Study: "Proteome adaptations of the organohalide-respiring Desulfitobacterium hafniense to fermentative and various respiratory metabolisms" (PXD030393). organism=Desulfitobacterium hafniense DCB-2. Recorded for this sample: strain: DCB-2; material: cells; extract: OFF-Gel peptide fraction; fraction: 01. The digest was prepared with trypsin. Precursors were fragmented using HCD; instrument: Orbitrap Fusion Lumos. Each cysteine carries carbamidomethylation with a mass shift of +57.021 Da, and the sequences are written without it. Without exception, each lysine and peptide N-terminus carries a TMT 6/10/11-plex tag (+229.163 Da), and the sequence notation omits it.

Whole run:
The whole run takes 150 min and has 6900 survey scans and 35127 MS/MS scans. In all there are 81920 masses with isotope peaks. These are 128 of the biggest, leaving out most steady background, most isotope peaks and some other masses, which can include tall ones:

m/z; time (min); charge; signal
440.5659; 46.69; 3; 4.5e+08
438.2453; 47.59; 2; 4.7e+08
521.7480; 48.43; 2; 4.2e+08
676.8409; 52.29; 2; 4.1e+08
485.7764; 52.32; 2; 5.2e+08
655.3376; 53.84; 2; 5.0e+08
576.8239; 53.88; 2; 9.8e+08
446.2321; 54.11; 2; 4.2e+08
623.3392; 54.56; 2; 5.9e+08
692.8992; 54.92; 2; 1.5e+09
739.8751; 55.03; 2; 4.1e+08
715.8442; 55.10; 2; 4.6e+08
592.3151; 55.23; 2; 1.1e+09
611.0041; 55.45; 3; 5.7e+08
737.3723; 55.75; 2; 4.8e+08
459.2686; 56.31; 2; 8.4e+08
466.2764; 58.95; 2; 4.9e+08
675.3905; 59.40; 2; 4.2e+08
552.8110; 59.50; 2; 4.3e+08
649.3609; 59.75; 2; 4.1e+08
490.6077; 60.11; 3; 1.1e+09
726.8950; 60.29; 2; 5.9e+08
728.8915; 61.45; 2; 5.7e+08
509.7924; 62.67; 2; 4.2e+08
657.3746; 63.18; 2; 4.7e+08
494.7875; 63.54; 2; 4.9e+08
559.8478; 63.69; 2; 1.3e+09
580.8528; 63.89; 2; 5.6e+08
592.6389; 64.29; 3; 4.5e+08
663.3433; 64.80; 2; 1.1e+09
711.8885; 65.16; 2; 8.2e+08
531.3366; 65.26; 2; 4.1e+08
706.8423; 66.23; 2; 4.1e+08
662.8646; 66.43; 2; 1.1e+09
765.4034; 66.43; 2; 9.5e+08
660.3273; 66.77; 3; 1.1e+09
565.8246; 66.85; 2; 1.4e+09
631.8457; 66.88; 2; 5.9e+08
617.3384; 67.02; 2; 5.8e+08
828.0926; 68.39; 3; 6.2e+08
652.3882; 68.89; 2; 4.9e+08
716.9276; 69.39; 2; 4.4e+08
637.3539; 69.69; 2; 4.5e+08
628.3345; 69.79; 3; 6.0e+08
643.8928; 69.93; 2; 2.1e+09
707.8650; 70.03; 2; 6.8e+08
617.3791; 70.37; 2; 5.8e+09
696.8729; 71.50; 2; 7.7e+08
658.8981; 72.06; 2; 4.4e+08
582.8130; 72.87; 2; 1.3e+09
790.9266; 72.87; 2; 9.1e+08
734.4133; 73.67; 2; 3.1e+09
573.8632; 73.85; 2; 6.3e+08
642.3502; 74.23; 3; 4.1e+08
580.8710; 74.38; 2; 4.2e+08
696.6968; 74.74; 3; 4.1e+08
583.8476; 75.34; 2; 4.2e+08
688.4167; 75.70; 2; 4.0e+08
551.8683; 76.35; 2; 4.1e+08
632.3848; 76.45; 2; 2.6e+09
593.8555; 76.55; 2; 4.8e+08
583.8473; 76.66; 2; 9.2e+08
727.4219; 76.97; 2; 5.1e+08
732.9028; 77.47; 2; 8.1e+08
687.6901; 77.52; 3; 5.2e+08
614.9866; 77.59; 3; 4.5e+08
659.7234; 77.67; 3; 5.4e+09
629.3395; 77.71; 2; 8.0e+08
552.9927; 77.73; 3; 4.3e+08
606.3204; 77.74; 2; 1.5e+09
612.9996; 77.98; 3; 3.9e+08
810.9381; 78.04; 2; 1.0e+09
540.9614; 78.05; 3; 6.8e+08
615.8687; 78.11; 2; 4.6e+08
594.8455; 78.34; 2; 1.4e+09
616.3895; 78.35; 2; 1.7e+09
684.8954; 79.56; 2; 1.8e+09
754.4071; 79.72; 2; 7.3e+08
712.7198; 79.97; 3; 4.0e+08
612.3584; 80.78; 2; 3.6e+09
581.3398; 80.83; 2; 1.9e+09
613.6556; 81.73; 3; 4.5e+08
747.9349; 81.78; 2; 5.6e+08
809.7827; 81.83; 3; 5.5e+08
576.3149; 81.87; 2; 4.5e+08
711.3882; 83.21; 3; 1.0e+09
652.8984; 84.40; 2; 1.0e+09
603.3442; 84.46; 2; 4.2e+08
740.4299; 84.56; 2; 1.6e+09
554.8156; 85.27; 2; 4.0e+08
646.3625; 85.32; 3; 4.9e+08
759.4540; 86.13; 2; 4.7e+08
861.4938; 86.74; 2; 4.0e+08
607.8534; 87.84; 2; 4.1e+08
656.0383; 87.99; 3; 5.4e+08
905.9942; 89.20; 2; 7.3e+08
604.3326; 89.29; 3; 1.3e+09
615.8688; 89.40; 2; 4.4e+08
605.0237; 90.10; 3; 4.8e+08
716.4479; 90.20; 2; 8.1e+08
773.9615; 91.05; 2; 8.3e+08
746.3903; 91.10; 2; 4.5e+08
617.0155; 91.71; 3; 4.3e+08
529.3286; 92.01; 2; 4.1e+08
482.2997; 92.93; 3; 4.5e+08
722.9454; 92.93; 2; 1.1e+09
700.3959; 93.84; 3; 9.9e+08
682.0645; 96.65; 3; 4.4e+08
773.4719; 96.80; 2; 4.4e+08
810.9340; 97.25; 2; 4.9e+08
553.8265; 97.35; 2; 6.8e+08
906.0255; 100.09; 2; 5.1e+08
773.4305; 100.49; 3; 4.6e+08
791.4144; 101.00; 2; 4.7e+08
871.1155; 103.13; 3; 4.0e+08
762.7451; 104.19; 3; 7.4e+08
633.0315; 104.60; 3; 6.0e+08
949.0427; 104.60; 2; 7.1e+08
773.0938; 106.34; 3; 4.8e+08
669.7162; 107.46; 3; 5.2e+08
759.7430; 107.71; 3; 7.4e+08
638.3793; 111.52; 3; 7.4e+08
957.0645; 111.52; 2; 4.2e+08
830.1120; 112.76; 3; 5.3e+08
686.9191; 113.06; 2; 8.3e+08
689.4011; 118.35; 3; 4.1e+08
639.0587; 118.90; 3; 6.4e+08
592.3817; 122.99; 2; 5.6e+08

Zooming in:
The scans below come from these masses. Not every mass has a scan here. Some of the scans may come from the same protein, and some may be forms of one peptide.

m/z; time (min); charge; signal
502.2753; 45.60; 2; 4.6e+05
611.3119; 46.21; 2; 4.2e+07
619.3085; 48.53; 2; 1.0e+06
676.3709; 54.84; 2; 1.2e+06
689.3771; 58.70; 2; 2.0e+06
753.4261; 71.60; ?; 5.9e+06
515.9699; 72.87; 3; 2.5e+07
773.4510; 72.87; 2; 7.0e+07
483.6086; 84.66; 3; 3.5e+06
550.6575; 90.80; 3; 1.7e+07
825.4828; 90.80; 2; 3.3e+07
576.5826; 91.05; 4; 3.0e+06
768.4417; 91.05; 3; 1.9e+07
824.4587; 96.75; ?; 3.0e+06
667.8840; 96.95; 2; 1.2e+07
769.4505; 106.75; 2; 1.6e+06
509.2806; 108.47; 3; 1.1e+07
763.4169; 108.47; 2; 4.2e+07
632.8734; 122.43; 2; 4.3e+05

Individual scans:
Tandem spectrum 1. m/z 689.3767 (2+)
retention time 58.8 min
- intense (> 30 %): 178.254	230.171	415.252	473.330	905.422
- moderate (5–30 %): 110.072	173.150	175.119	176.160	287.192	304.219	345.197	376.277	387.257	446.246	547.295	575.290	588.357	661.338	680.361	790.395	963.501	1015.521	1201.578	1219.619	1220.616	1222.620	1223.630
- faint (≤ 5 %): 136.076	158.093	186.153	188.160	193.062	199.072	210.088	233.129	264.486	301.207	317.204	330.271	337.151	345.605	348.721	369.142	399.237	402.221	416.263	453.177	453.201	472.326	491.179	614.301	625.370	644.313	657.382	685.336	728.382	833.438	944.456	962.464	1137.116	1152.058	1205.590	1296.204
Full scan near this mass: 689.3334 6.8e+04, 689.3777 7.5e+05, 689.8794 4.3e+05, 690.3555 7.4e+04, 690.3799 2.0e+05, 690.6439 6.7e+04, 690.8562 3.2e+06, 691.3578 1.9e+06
Proposed sequence: GQPYDDPK
Match confidence: 95%
Peak annotations:
mz,ion
136.076,Imm-Y
230.171,intact tag
287.192,b1
376.277,y1
387.257,a2
415.252,b2
473.330,y2
491.179,internal PYDD
588.357,y3
790.395,b5
905.422,b6
963.501,y6

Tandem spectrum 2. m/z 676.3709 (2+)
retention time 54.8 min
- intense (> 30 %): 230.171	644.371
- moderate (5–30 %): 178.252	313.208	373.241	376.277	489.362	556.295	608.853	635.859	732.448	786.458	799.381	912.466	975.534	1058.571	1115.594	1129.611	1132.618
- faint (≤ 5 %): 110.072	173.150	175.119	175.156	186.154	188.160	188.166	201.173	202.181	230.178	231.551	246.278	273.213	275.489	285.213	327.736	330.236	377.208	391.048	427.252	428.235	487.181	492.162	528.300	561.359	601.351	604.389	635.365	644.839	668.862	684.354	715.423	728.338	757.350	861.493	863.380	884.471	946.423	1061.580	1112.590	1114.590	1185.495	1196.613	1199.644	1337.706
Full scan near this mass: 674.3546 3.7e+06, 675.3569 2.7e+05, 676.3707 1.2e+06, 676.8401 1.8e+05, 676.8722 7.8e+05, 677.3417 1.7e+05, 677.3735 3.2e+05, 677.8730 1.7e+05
Proposed sequence: M[Oxidation]NNEELK
Match confidence: 50%
Next best: M[Oxidation]NENELK, probability 5%
These differ by one swap of neighbours.
Peak annotations under the best match:
mz,ion
230.171,intact tag
376.277,y1
377.208,b1
427.252,b2-CH4SO
489.362,y2
644.371,p-CH4SO++
799.381,b5-CH4SO
861.493,y5
863.380,b5
912.466,b6-CH4SO
975.534,y6

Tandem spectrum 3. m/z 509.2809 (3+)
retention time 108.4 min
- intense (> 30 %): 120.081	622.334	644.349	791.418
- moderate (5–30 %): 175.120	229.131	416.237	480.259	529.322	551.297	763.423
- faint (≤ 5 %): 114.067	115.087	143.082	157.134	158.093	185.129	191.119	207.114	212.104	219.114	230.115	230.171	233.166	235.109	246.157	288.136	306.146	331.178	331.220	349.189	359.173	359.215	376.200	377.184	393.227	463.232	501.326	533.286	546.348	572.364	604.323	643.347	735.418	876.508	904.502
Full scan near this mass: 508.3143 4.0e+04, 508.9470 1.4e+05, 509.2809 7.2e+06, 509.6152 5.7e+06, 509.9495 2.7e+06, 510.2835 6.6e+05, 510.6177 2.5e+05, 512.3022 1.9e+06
Proposed sequence: EGIDFIAASFAR
Match confidence: 99%
Peak annotations:
mz,ion
115.087,internal AA-CO
120.081,Imm-F
143.082,internal AA
157.134,internal IA-CO
158.093,y1-NH3
175.120,y1
185.129,internal IA
191.119,internal FA-CO
207.114,internal SF-CO
212.104,internal AAS-H2O
219.114,internal FA
229.131,y2-NH3
230.115,internal AAS
230.171,intact tag
235.109,internal SF
246.157,y2
288.136,internal ASF-H2O
306.146,internal ASF
331.220,a1
359.215,b1
376.200,y3-NH3
377.184,internal AASF
393.227,y3
416.237,b2
463.232,y4-NH3
480.259,y4
501.326,a3
529.322,b3
533.286,y5-H2O
551.297,y5
604.323,y6-H2O
622.334,y6
644.349,b4
735.418,y7
763.423,p++
791.418,b5
876.508,a6
904.502,b6

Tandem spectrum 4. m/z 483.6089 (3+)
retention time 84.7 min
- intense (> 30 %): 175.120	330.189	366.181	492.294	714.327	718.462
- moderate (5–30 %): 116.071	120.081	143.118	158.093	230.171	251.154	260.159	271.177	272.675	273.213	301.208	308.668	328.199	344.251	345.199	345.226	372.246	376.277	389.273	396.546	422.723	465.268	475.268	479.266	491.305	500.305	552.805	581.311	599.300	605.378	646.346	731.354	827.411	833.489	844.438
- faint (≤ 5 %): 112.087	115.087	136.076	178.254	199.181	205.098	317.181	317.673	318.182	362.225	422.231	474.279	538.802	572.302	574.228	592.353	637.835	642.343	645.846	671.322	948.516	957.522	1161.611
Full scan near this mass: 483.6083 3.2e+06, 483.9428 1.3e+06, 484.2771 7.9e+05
Proposed sequence: DRDDIIFGLR
Match confidence: 99%
Peak annotations:
mz,ion
112.087,Imm-R-NH3
120.081,Imm-F
158.093,y1-NH3
175.120,y1
205.098,internal FG
230.171,intact tag
251.154,b2++
271.177,y2-NH3
308.668,b3++
318.182,internal IFG
328.199,y3-NH3
345.199,b1
345.226,y3
366.181,b4++
422.723,b5++
475.268,y4-NH3
479.266,b6++
492.294,y4
552.805,b7++
572.302,b8-H2O++
581.311,b8++
599.300,b3-NH3
605.378,y5
714.327,b4-NH3
718.462,y6
731.354,b4
827.411,b5-NH3
833.489,y7
844.438,b5
948.516,y8
957.522,b6
1161.611,b8

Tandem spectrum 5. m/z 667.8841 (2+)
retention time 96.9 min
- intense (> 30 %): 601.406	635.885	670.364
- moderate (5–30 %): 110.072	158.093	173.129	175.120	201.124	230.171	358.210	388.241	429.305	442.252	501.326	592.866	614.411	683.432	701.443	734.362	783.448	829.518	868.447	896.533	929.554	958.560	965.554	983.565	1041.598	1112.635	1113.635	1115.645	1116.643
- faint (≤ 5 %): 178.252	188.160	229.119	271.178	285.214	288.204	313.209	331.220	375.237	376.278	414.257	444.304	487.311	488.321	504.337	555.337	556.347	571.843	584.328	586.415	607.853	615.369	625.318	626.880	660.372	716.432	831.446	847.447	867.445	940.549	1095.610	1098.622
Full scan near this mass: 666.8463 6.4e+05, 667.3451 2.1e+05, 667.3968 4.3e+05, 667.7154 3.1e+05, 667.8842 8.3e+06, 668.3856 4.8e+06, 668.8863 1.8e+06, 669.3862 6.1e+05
Proposed sequence: M[Oxidation]EIDILSLR
Match confidence: 99%
Peak annotations:
mz,ion
158.093,y1-NH3
175.120,y1
230.171,intact tag
271.178,y2-NH3
288.204,y2
358.210,y3-NH3
375.237,y3
442.252,b2-CH4SO
488.321,y4
555.337,b3-CH4SO
601.406,y5
635.885,p-CH4SO++
670.364,b4-CH4SO
716.432,y6
734.362,b4
783.448,b5-CH4SO
829.518,y7
847.447,b5
896.533,b6-CH4SO
940.549,y8-H2O
958.560,y8
983.565,b7-CH4SO

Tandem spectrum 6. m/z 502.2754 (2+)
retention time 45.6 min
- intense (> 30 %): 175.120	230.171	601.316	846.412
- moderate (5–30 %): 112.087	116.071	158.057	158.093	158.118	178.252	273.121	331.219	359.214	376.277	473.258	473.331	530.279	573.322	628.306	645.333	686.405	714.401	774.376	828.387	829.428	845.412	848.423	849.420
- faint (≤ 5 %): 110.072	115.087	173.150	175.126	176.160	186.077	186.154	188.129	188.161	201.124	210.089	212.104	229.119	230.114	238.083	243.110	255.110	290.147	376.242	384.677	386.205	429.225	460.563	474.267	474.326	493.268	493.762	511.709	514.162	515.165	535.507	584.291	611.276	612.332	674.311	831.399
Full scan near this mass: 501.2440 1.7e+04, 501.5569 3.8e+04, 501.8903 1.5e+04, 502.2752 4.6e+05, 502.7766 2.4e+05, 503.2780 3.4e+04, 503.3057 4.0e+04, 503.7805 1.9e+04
Proposed sequence: ENGALDR
Match confidence: 99%
Peak annotations:
mz,ion
112.087,Imm-R-NH3
158.093,y1-NH3
175.120,y1
201.124,internal LD-CO
229.119,internal LD
230.171,intact tag
243.110,internal NGA
273.121,y2-NH3
290.147,y2
331.219,a1
359.214,b1
386.205,y3-NH3
473.258,b2
474.267,y4
493.268,p-H2O++
493.762,p-NH3++
530.279,b3
573.322,a4
584.291,b4-NH3
601.316,b4
628.306,y6-NH3
645.333,y6
686.405,a5
714.401,b5
829.428,b6

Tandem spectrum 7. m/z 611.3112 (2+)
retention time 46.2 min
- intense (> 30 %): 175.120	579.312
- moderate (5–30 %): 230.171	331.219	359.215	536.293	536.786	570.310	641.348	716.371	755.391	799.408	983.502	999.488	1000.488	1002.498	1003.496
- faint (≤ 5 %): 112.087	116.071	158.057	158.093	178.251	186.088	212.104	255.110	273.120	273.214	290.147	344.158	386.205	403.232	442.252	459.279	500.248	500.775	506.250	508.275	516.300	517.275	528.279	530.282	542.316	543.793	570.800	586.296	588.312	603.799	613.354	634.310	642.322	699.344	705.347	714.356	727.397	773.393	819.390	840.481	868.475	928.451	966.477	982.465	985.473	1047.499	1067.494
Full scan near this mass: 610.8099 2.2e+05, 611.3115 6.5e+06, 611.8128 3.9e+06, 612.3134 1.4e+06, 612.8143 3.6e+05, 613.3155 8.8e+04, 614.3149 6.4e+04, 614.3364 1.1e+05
Proposed sequence: EM[Oxidation]QANLDR
Match confidence: 99%
Peak annotations:
mz,ion
112.087,Imm-R-NH3
158.093,y1-NH3
175.120,y1
230.171,intact tag
273.120,y2-NH3
290.147,y2
331.219,a1
359.215,b1
386.205,y3-NH3
403.232,y3
442.252,b2-CH4SO
500.248,y4-NH3
506.250,b2
517.275,y4
570.310,b3-CH4SO
579.312,p-CH4SO++
588.312,y5
634.310,b3
641.348,b4-CH4SO
699.344,y6-NH3
705.347,b4
716.371,y6
755.391,b5-CH4SO
799.408,y7-CH4SO
819.390,b5
868.475,b6-CH4SO
983.502,b7-CH4SO
1047.499,b7

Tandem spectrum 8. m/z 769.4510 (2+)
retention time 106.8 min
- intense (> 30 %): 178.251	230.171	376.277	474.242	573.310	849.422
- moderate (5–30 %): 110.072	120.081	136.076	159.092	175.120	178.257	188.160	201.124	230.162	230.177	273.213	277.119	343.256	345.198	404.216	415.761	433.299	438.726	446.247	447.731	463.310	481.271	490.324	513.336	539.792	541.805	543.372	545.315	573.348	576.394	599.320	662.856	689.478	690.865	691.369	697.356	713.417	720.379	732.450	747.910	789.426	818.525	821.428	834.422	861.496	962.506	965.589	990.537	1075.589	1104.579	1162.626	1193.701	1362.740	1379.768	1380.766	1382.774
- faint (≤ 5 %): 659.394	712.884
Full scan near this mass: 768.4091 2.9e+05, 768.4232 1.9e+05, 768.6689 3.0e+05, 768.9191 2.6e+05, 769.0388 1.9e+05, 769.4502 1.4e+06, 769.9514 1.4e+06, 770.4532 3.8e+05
Proposed sequence: DEVFEILSK
Match confidence: 99%
Peak annotations:
mz,ion
120.081,Imm-F
201.124,internal LS
230.171,intact tag
277.119,internal FE
345.198,b1
376.277,y1
446.247,a2
463.310,y2
474.242,b2
545.315,a3
573.310,b3
576.394,y3
689.478,y4
720.379,b4
818.525,y5
821.428,a5
849.422,b5
962.506,b6
965.589,y6
1075.589,b7
1162.626,b8
1193.701,y8

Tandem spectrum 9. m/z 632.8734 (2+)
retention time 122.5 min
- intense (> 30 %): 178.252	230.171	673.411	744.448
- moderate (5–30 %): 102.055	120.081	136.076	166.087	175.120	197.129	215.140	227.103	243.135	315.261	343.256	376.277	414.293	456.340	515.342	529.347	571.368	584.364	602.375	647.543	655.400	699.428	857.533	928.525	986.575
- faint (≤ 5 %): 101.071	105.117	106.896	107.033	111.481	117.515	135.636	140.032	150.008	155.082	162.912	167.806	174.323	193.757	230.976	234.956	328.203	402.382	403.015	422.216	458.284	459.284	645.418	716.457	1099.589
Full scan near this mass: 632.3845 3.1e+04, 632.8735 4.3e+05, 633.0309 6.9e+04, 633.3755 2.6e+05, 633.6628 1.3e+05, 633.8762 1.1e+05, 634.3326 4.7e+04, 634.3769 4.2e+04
Proposed sequence: IATSAALELF
Match confidence: 99%
Peak annotations:
mz,ion
102.055,Imm-E
120.081,Imm-F
166.087,y1
215.140,internal LE-CO
230.171,intact tag
243.135,internal LE
315.261,a1
343.256,b1
414.293,b2
515.342,b3
584.364,b4-H2O
602.375,b4
645.418,a5
655.400,b5-H2O
673.411,b5
716.457,a6
744.448,b6
857.533,b7
986.575,b8

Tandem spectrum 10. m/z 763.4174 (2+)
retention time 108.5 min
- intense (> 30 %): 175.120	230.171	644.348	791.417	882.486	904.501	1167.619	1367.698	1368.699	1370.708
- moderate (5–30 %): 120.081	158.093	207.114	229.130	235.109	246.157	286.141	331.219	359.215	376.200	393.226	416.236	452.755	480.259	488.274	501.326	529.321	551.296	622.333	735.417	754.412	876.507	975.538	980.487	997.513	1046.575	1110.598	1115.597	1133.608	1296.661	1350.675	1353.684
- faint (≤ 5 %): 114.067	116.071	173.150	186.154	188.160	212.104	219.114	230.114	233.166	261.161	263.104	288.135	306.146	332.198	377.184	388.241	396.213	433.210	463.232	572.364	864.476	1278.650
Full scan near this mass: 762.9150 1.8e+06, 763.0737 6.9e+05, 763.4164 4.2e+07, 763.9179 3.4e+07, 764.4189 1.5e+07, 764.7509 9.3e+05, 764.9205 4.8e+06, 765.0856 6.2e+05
Same neutral mass as scan 3, in a different charge state and at about the same time. Shared peaks include that scan's b6, y1, y2, y3, y4, y5, y6 and y7.
Proposed sequence: EGIDFIAASFAR
Match confidence: 99%
Peak annotations:
mz,ion
120.081,Imm-F
158.093,y1-NH3
175.120,y1
207.114,internal SF-CO
212.104,internal AAS-H2O
219.114,internal FA
229.130,y2-NH3
230.114,internal AAS
230.171,intact tag
233.166,internal FI-CO
235.109,internal SF
246.157,y2
261.161,internal FI
263.104,internal DF
286.141,internal GID
288.135,internal ASF-H2O
306.146,internal ASF
331.219,a1
332.198,internal FIA
359.215,b1
376.200,y3-NH3
377.184,internal AASF
388.241,a2
393.226,y3
416.236,b2
433.210,internal GIDF
463.232,y4-NH3
480.259,y4
501.326,a3
529.321,b3
551.296,y5
622.333,y6
644.348,b4
735.417,y7
754.412,p-H2O++
791.417,b5
864.476,y8-H2O
876.507,a6
882.486,y8
904.501,b6
975.538,b7
980.487,y9-NH3
997.513,y9
1046.575,b8
1110.598,y10
1115.597,b9-H2O
1133.608,b9
1167.619,y11

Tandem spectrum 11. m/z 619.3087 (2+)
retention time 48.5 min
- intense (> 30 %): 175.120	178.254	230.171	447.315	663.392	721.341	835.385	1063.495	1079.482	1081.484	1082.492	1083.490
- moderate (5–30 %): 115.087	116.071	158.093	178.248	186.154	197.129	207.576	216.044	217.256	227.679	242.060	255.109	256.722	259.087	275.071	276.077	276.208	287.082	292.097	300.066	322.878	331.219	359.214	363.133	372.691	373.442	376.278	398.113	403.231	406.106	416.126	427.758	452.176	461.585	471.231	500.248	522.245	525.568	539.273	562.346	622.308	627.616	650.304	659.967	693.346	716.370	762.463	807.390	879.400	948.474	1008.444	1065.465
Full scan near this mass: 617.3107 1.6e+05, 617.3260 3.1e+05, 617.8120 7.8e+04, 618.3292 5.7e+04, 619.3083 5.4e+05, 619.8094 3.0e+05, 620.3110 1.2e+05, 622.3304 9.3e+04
Against scan 7, this peptide measures about 16.00 Da heavier. Recurring here: scan 7's b1, y1, y3 and y6. Moved by the same mass: scan 7's b2 to 522.245, b3 to 650.304, b4 to 721.341, b5 to 835.385, b7 to 1063.495.
Proposed sequence: EM[Dioxidation]QANLDR
Match confidence: 90%
Peak annotations:
mz,ion
158.093,y1-NH3
175.120,y1
230.171,intact tag
331.219,a1
359.214,b1
363.133,internal M[Dioxidation]QA
403.231,y3
500.248,y4-NH3
522.245,b2
622.308,a3
650.304,b3
693.346,a4
716.370,y6
721.341,b4
807.390,a5
835.385,b5
879.400,y7
948.474,b6
1063.495,b7

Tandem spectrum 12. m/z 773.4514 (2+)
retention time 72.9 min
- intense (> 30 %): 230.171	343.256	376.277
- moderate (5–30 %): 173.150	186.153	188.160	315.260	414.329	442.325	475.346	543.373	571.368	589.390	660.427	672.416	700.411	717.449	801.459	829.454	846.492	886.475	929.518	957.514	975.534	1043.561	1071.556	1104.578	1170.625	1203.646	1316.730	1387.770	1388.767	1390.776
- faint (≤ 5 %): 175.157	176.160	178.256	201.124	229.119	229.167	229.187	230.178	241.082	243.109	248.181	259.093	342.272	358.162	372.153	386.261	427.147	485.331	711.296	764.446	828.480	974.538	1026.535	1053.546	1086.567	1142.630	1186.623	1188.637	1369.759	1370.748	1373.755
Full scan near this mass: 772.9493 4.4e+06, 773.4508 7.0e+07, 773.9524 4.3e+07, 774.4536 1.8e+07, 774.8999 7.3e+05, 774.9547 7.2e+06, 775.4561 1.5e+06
Proposed sequence: LVEEEGANVK
Match confidence: 99%
Peak annotations:
mz,ion
201.124,internal VE-CO
229.119,internal VE
230.171,intact tag
241.082,internal EE-H2O
243.109,internal GAN
259.093,internal EE
315.260,a1
343.256,b1
358.162,internal VEE
372.153,internal EGAN
376.277,y1
414.329,a2
442.325,b2
475.346,y2
543.373,a3
571.368,b3
589.390,y3
660.427,y4
672.416,a4
700.411,b4
717.449,y5
764.446,p-H2O++
801.459,a5
828.480,y6-H2O
829.454,b5
846.492,y6
886.475,b6
929.518,a7
957.514,b7
975.534,y7
1043.561,a8
1053.546,b8-H2O
1071.556,b8
1086.567,y8-H2O
1104.578,y8
1142.630,a9
1170.625,b9
1186.623,y9-NH3
1203.646,y9

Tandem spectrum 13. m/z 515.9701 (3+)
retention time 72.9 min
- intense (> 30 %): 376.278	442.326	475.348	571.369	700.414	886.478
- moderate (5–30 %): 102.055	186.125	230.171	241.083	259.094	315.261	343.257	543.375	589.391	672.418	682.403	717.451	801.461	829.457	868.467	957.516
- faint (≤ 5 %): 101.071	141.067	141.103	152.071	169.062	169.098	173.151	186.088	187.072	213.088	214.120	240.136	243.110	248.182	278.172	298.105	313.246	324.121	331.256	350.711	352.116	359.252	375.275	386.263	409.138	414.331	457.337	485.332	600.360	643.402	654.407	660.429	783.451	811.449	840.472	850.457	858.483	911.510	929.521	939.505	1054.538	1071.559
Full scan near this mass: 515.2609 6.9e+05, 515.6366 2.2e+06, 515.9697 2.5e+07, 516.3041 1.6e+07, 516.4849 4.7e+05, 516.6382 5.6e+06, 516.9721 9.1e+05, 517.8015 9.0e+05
The same neutral mass as scan 12, in a different charge state and at about the same time. The peaks in common include scan 12's b6, b7, b8, y1, y2, y3, y4 and y5.
Proposed sequence: LVEEEGANVK
Match confidence: 99%
Peak annotations:
mz,ion
102.055,Imm-E
169.062,internal EG-H2O
186.088,internal AN
186.125,internal NV-CO
187.072,internal EG
214.120,internal NV
230.171,intact tag
241.083,internal EE-H2O
243.110,internal GAN
259.094,internal EE
315.261,a1
343.257,b1
359.252,y1-NH3
376.278,y1
414.331,a2
442.326,b2
457.337,y2-H2O
475.348,y2
543.375,a3
571.369,b3
589.391,y3
643.402,y4-NH3
660.429,y4
672.418,a4
682.403,b4-H2O
700.414,b4
717.451,y5
801.461,a5
811.449,b5-H2O
829.457,b5
858.483,a6
868.467,b6-H2O
886.478,b6
929.521,a7
939.505,b7-H2O
957.516,b7
1054.538,b8-NH3
1071.559,b8

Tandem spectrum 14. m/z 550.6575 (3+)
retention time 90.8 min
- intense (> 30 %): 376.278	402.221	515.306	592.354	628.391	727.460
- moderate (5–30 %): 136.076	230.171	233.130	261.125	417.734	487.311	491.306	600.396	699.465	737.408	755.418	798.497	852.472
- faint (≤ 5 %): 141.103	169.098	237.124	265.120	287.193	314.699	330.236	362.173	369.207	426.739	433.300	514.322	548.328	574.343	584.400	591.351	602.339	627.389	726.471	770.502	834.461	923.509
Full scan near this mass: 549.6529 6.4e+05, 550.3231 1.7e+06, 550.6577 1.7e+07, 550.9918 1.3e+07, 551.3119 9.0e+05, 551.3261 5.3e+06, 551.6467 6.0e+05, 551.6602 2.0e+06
Proposed sequence: GDILVAPYTDK
Match confidence: 99%
Peak annotations:
mz,ion
136.076,Imm-Y
141.103,internal AP-CO
169.098,internal AP
230.171,intact tag
233.130,internal PY-CO
237.124,internal YT-CO
261.125,internal PY
265.120,internal YT
287.193,b1
362.173,internal PYT
369.207,y4-H2O++
376.278,y1
402.221,b2
417.734,y5-H2O++
426.739,y5++
487.311,a3
491.306,y2
515.306,b3
574.343,y3-H2O
592.354,y3
600.396,a4
628.391,b4
699.465,a5
727.460,b5
737.408,y4-H2O
755.418,y4
770.502,a6
798.497,b6
834.461,y5-H2O
852.472,y5
923.509,y6

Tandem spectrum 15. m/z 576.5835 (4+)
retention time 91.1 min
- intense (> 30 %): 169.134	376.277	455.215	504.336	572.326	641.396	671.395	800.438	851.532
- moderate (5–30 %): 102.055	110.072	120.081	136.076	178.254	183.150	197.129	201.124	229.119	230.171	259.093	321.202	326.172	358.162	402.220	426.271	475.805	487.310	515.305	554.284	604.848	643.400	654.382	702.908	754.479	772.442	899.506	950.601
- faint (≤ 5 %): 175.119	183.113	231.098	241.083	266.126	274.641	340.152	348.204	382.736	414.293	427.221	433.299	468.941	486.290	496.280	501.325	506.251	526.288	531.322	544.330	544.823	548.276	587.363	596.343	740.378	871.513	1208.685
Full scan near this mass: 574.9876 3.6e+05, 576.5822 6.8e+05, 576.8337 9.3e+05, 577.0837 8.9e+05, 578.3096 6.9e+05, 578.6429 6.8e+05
Proposed sequence: GDLGVEVPVEEVPIHQK
Match confidence: 99%
Peak annotations:
mz,ion
102.055,Imm-E
110.072,Imm-H
169.134,internal VP-CO
197.129,internal VP
201.124,internal DL-CO
229.119,internal DL
230.171,intact tag
231.098,internal EE-CO
241.083,internal EE-H2O
259.093,internal EE
266.126,internal HQ
321.202,y3++
326.172,internal EVP
340.152,internal VEE-H2O
348.204,internal PIH
358.162,internal VEE
376.277,y1
402.220,b2
426.271,y5++
455.215,internal PVEE
468.941,y10+++
475.805,y6++
487.310,a3
504.336,y2
515.305,b3
531.322,y7-H2O++
544.330,a4
554.284,internal PVEEV
572.326,b4
604.848,y8++
641.396,y3
643.400,a5
654.382,y9++
671.395,b5
702.908,y10++
754.479,y4
772.442,a6
800.438,b6
851.532,y5
871.513,a7
899.506,b7
950.601,y6
1208.685,y8

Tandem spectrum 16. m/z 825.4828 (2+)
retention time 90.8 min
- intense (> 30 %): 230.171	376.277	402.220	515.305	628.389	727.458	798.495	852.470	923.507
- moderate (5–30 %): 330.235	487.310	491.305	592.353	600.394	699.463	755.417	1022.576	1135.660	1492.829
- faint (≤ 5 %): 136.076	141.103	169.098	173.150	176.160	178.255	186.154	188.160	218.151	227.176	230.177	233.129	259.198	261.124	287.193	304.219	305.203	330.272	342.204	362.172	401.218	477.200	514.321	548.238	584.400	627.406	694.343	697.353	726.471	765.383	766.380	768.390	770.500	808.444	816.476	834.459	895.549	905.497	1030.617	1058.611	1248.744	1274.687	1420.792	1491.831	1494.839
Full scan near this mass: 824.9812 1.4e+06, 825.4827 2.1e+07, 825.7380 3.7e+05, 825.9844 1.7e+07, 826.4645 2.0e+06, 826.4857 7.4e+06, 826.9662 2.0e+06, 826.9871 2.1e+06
The same neutral mass as scan 14, at another charge and at about the same time. Recurring here: that scan's b5, b6, y1, y2, y3, y4, y5 and y6.
Proposed sequence: GDILVAPYTDK
Match confidence: 99%
Peak annotations:
mz,ion
136.076,Imm-Y
141.103,internal AP-CO
169.098,internal AP
227.176,internal IL
230.171,intact tag
233.129,internal PY-CO
259.198,a1
261.124,internal PY
287.193,b1
342.204,internal DIL
362.172,internal PYT
376.277,y1
402.220,b2
477.200,internal PYTD
487.310,a3
491.305,y2
515.305,b3
592.353,y3
600.394,a4
628.389,b4
699.463,a5
727.458,b5
755.417,y4
770.500,a6
798.495,b6
816.476,p-H2O++
834.459,y5-H2O
852.470,y5
895.549,b7
905.497,y6-H2O
923.507,y6
1022.576,y7
1030.617,a8
1058.611,b8
1135.660,y8
1248.744,y9
1274.687,b10

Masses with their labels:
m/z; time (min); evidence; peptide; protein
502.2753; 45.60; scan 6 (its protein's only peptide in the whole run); ENGALDR; Iron-containing alcohol dehydrogenase (B8FSE8) (rests on one peptide)
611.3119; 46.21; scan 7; EM[Oxidation]QANLDR; Uncharacterized protein (B8FSN8)
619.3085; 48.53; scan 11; EM[Dioxidation]QANLDR; Uncharacterized protein (B8FSN8)
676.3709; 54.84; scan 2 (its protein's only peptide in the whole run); M[Oxidation]NNEELK (only a guess); Uncharacterized protein (B8FPB5), if the peptide is right (rests on one peptide)
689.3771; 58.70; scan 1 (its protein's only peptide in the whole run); GQPYDDPK; Circadian input-output histidine kinase CikA (B8FWP4) (rests on one peptide)
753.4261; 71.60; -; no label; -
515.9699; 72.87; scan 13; LVEEEGANVK; Pyruvate kinase (B8FWG8)
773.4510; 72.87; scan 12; LVEEEGANVK; Pyruvate kinase (B8FWG8)
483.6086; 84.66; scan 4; DRDDIIFGLR; Pyruvate kinase (B8FWG8)
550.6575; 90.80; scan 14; GDILVAPYTDK; Pyruvate kinase (B8FWG8)
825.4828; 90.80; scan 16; GDILVAPYTDK; Pyruvate kinase (B8FWG8)
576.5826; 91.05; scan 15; GDLGVEVPVEEVPIHQK; Pyruvate kinase (B8FWG8)
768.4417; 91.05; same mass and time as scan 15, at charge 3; GDLGVEVPVEEVPIHQK; Pyruvate kinase (B8FWG8)
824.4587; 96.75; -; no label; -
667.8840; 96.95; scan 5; M[Oxidation]EIDILSLR; Uncharacterized protein (B8FSN8)
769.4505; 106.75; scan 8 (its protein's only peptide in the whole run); DEVFEILSK; t-SNARE coiled-coil homology domain-containing protein (B8FTX6) (rests on one peptide)
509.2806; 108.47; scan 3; EGIDFIAASFAR; Pyruvate kinase (B8FWG8)
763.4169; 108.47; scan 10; EGIDFIAASFAR; Pyruvate kinase (B8FWG8)
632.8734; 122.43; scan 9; IATSAALELF; Pyruvate kinase (B8FWG8)

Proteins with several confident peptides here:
- Scans 3, 4, 9, 10, 12, 13, 14, 15 and 16: 6 peptides of Pyruvate kinase (Dhaf_2755, B8FWG8). These scans cover residues 173-194, 205-214, 243-259, 487-496 and 499-509 of its 577 residues.
- Scans 5, 7 and 11: 2 peptides of Uncharacterized protein (Dhaf_2216, B8FSN8). These scans cover residues 34-50 of its 80 residues.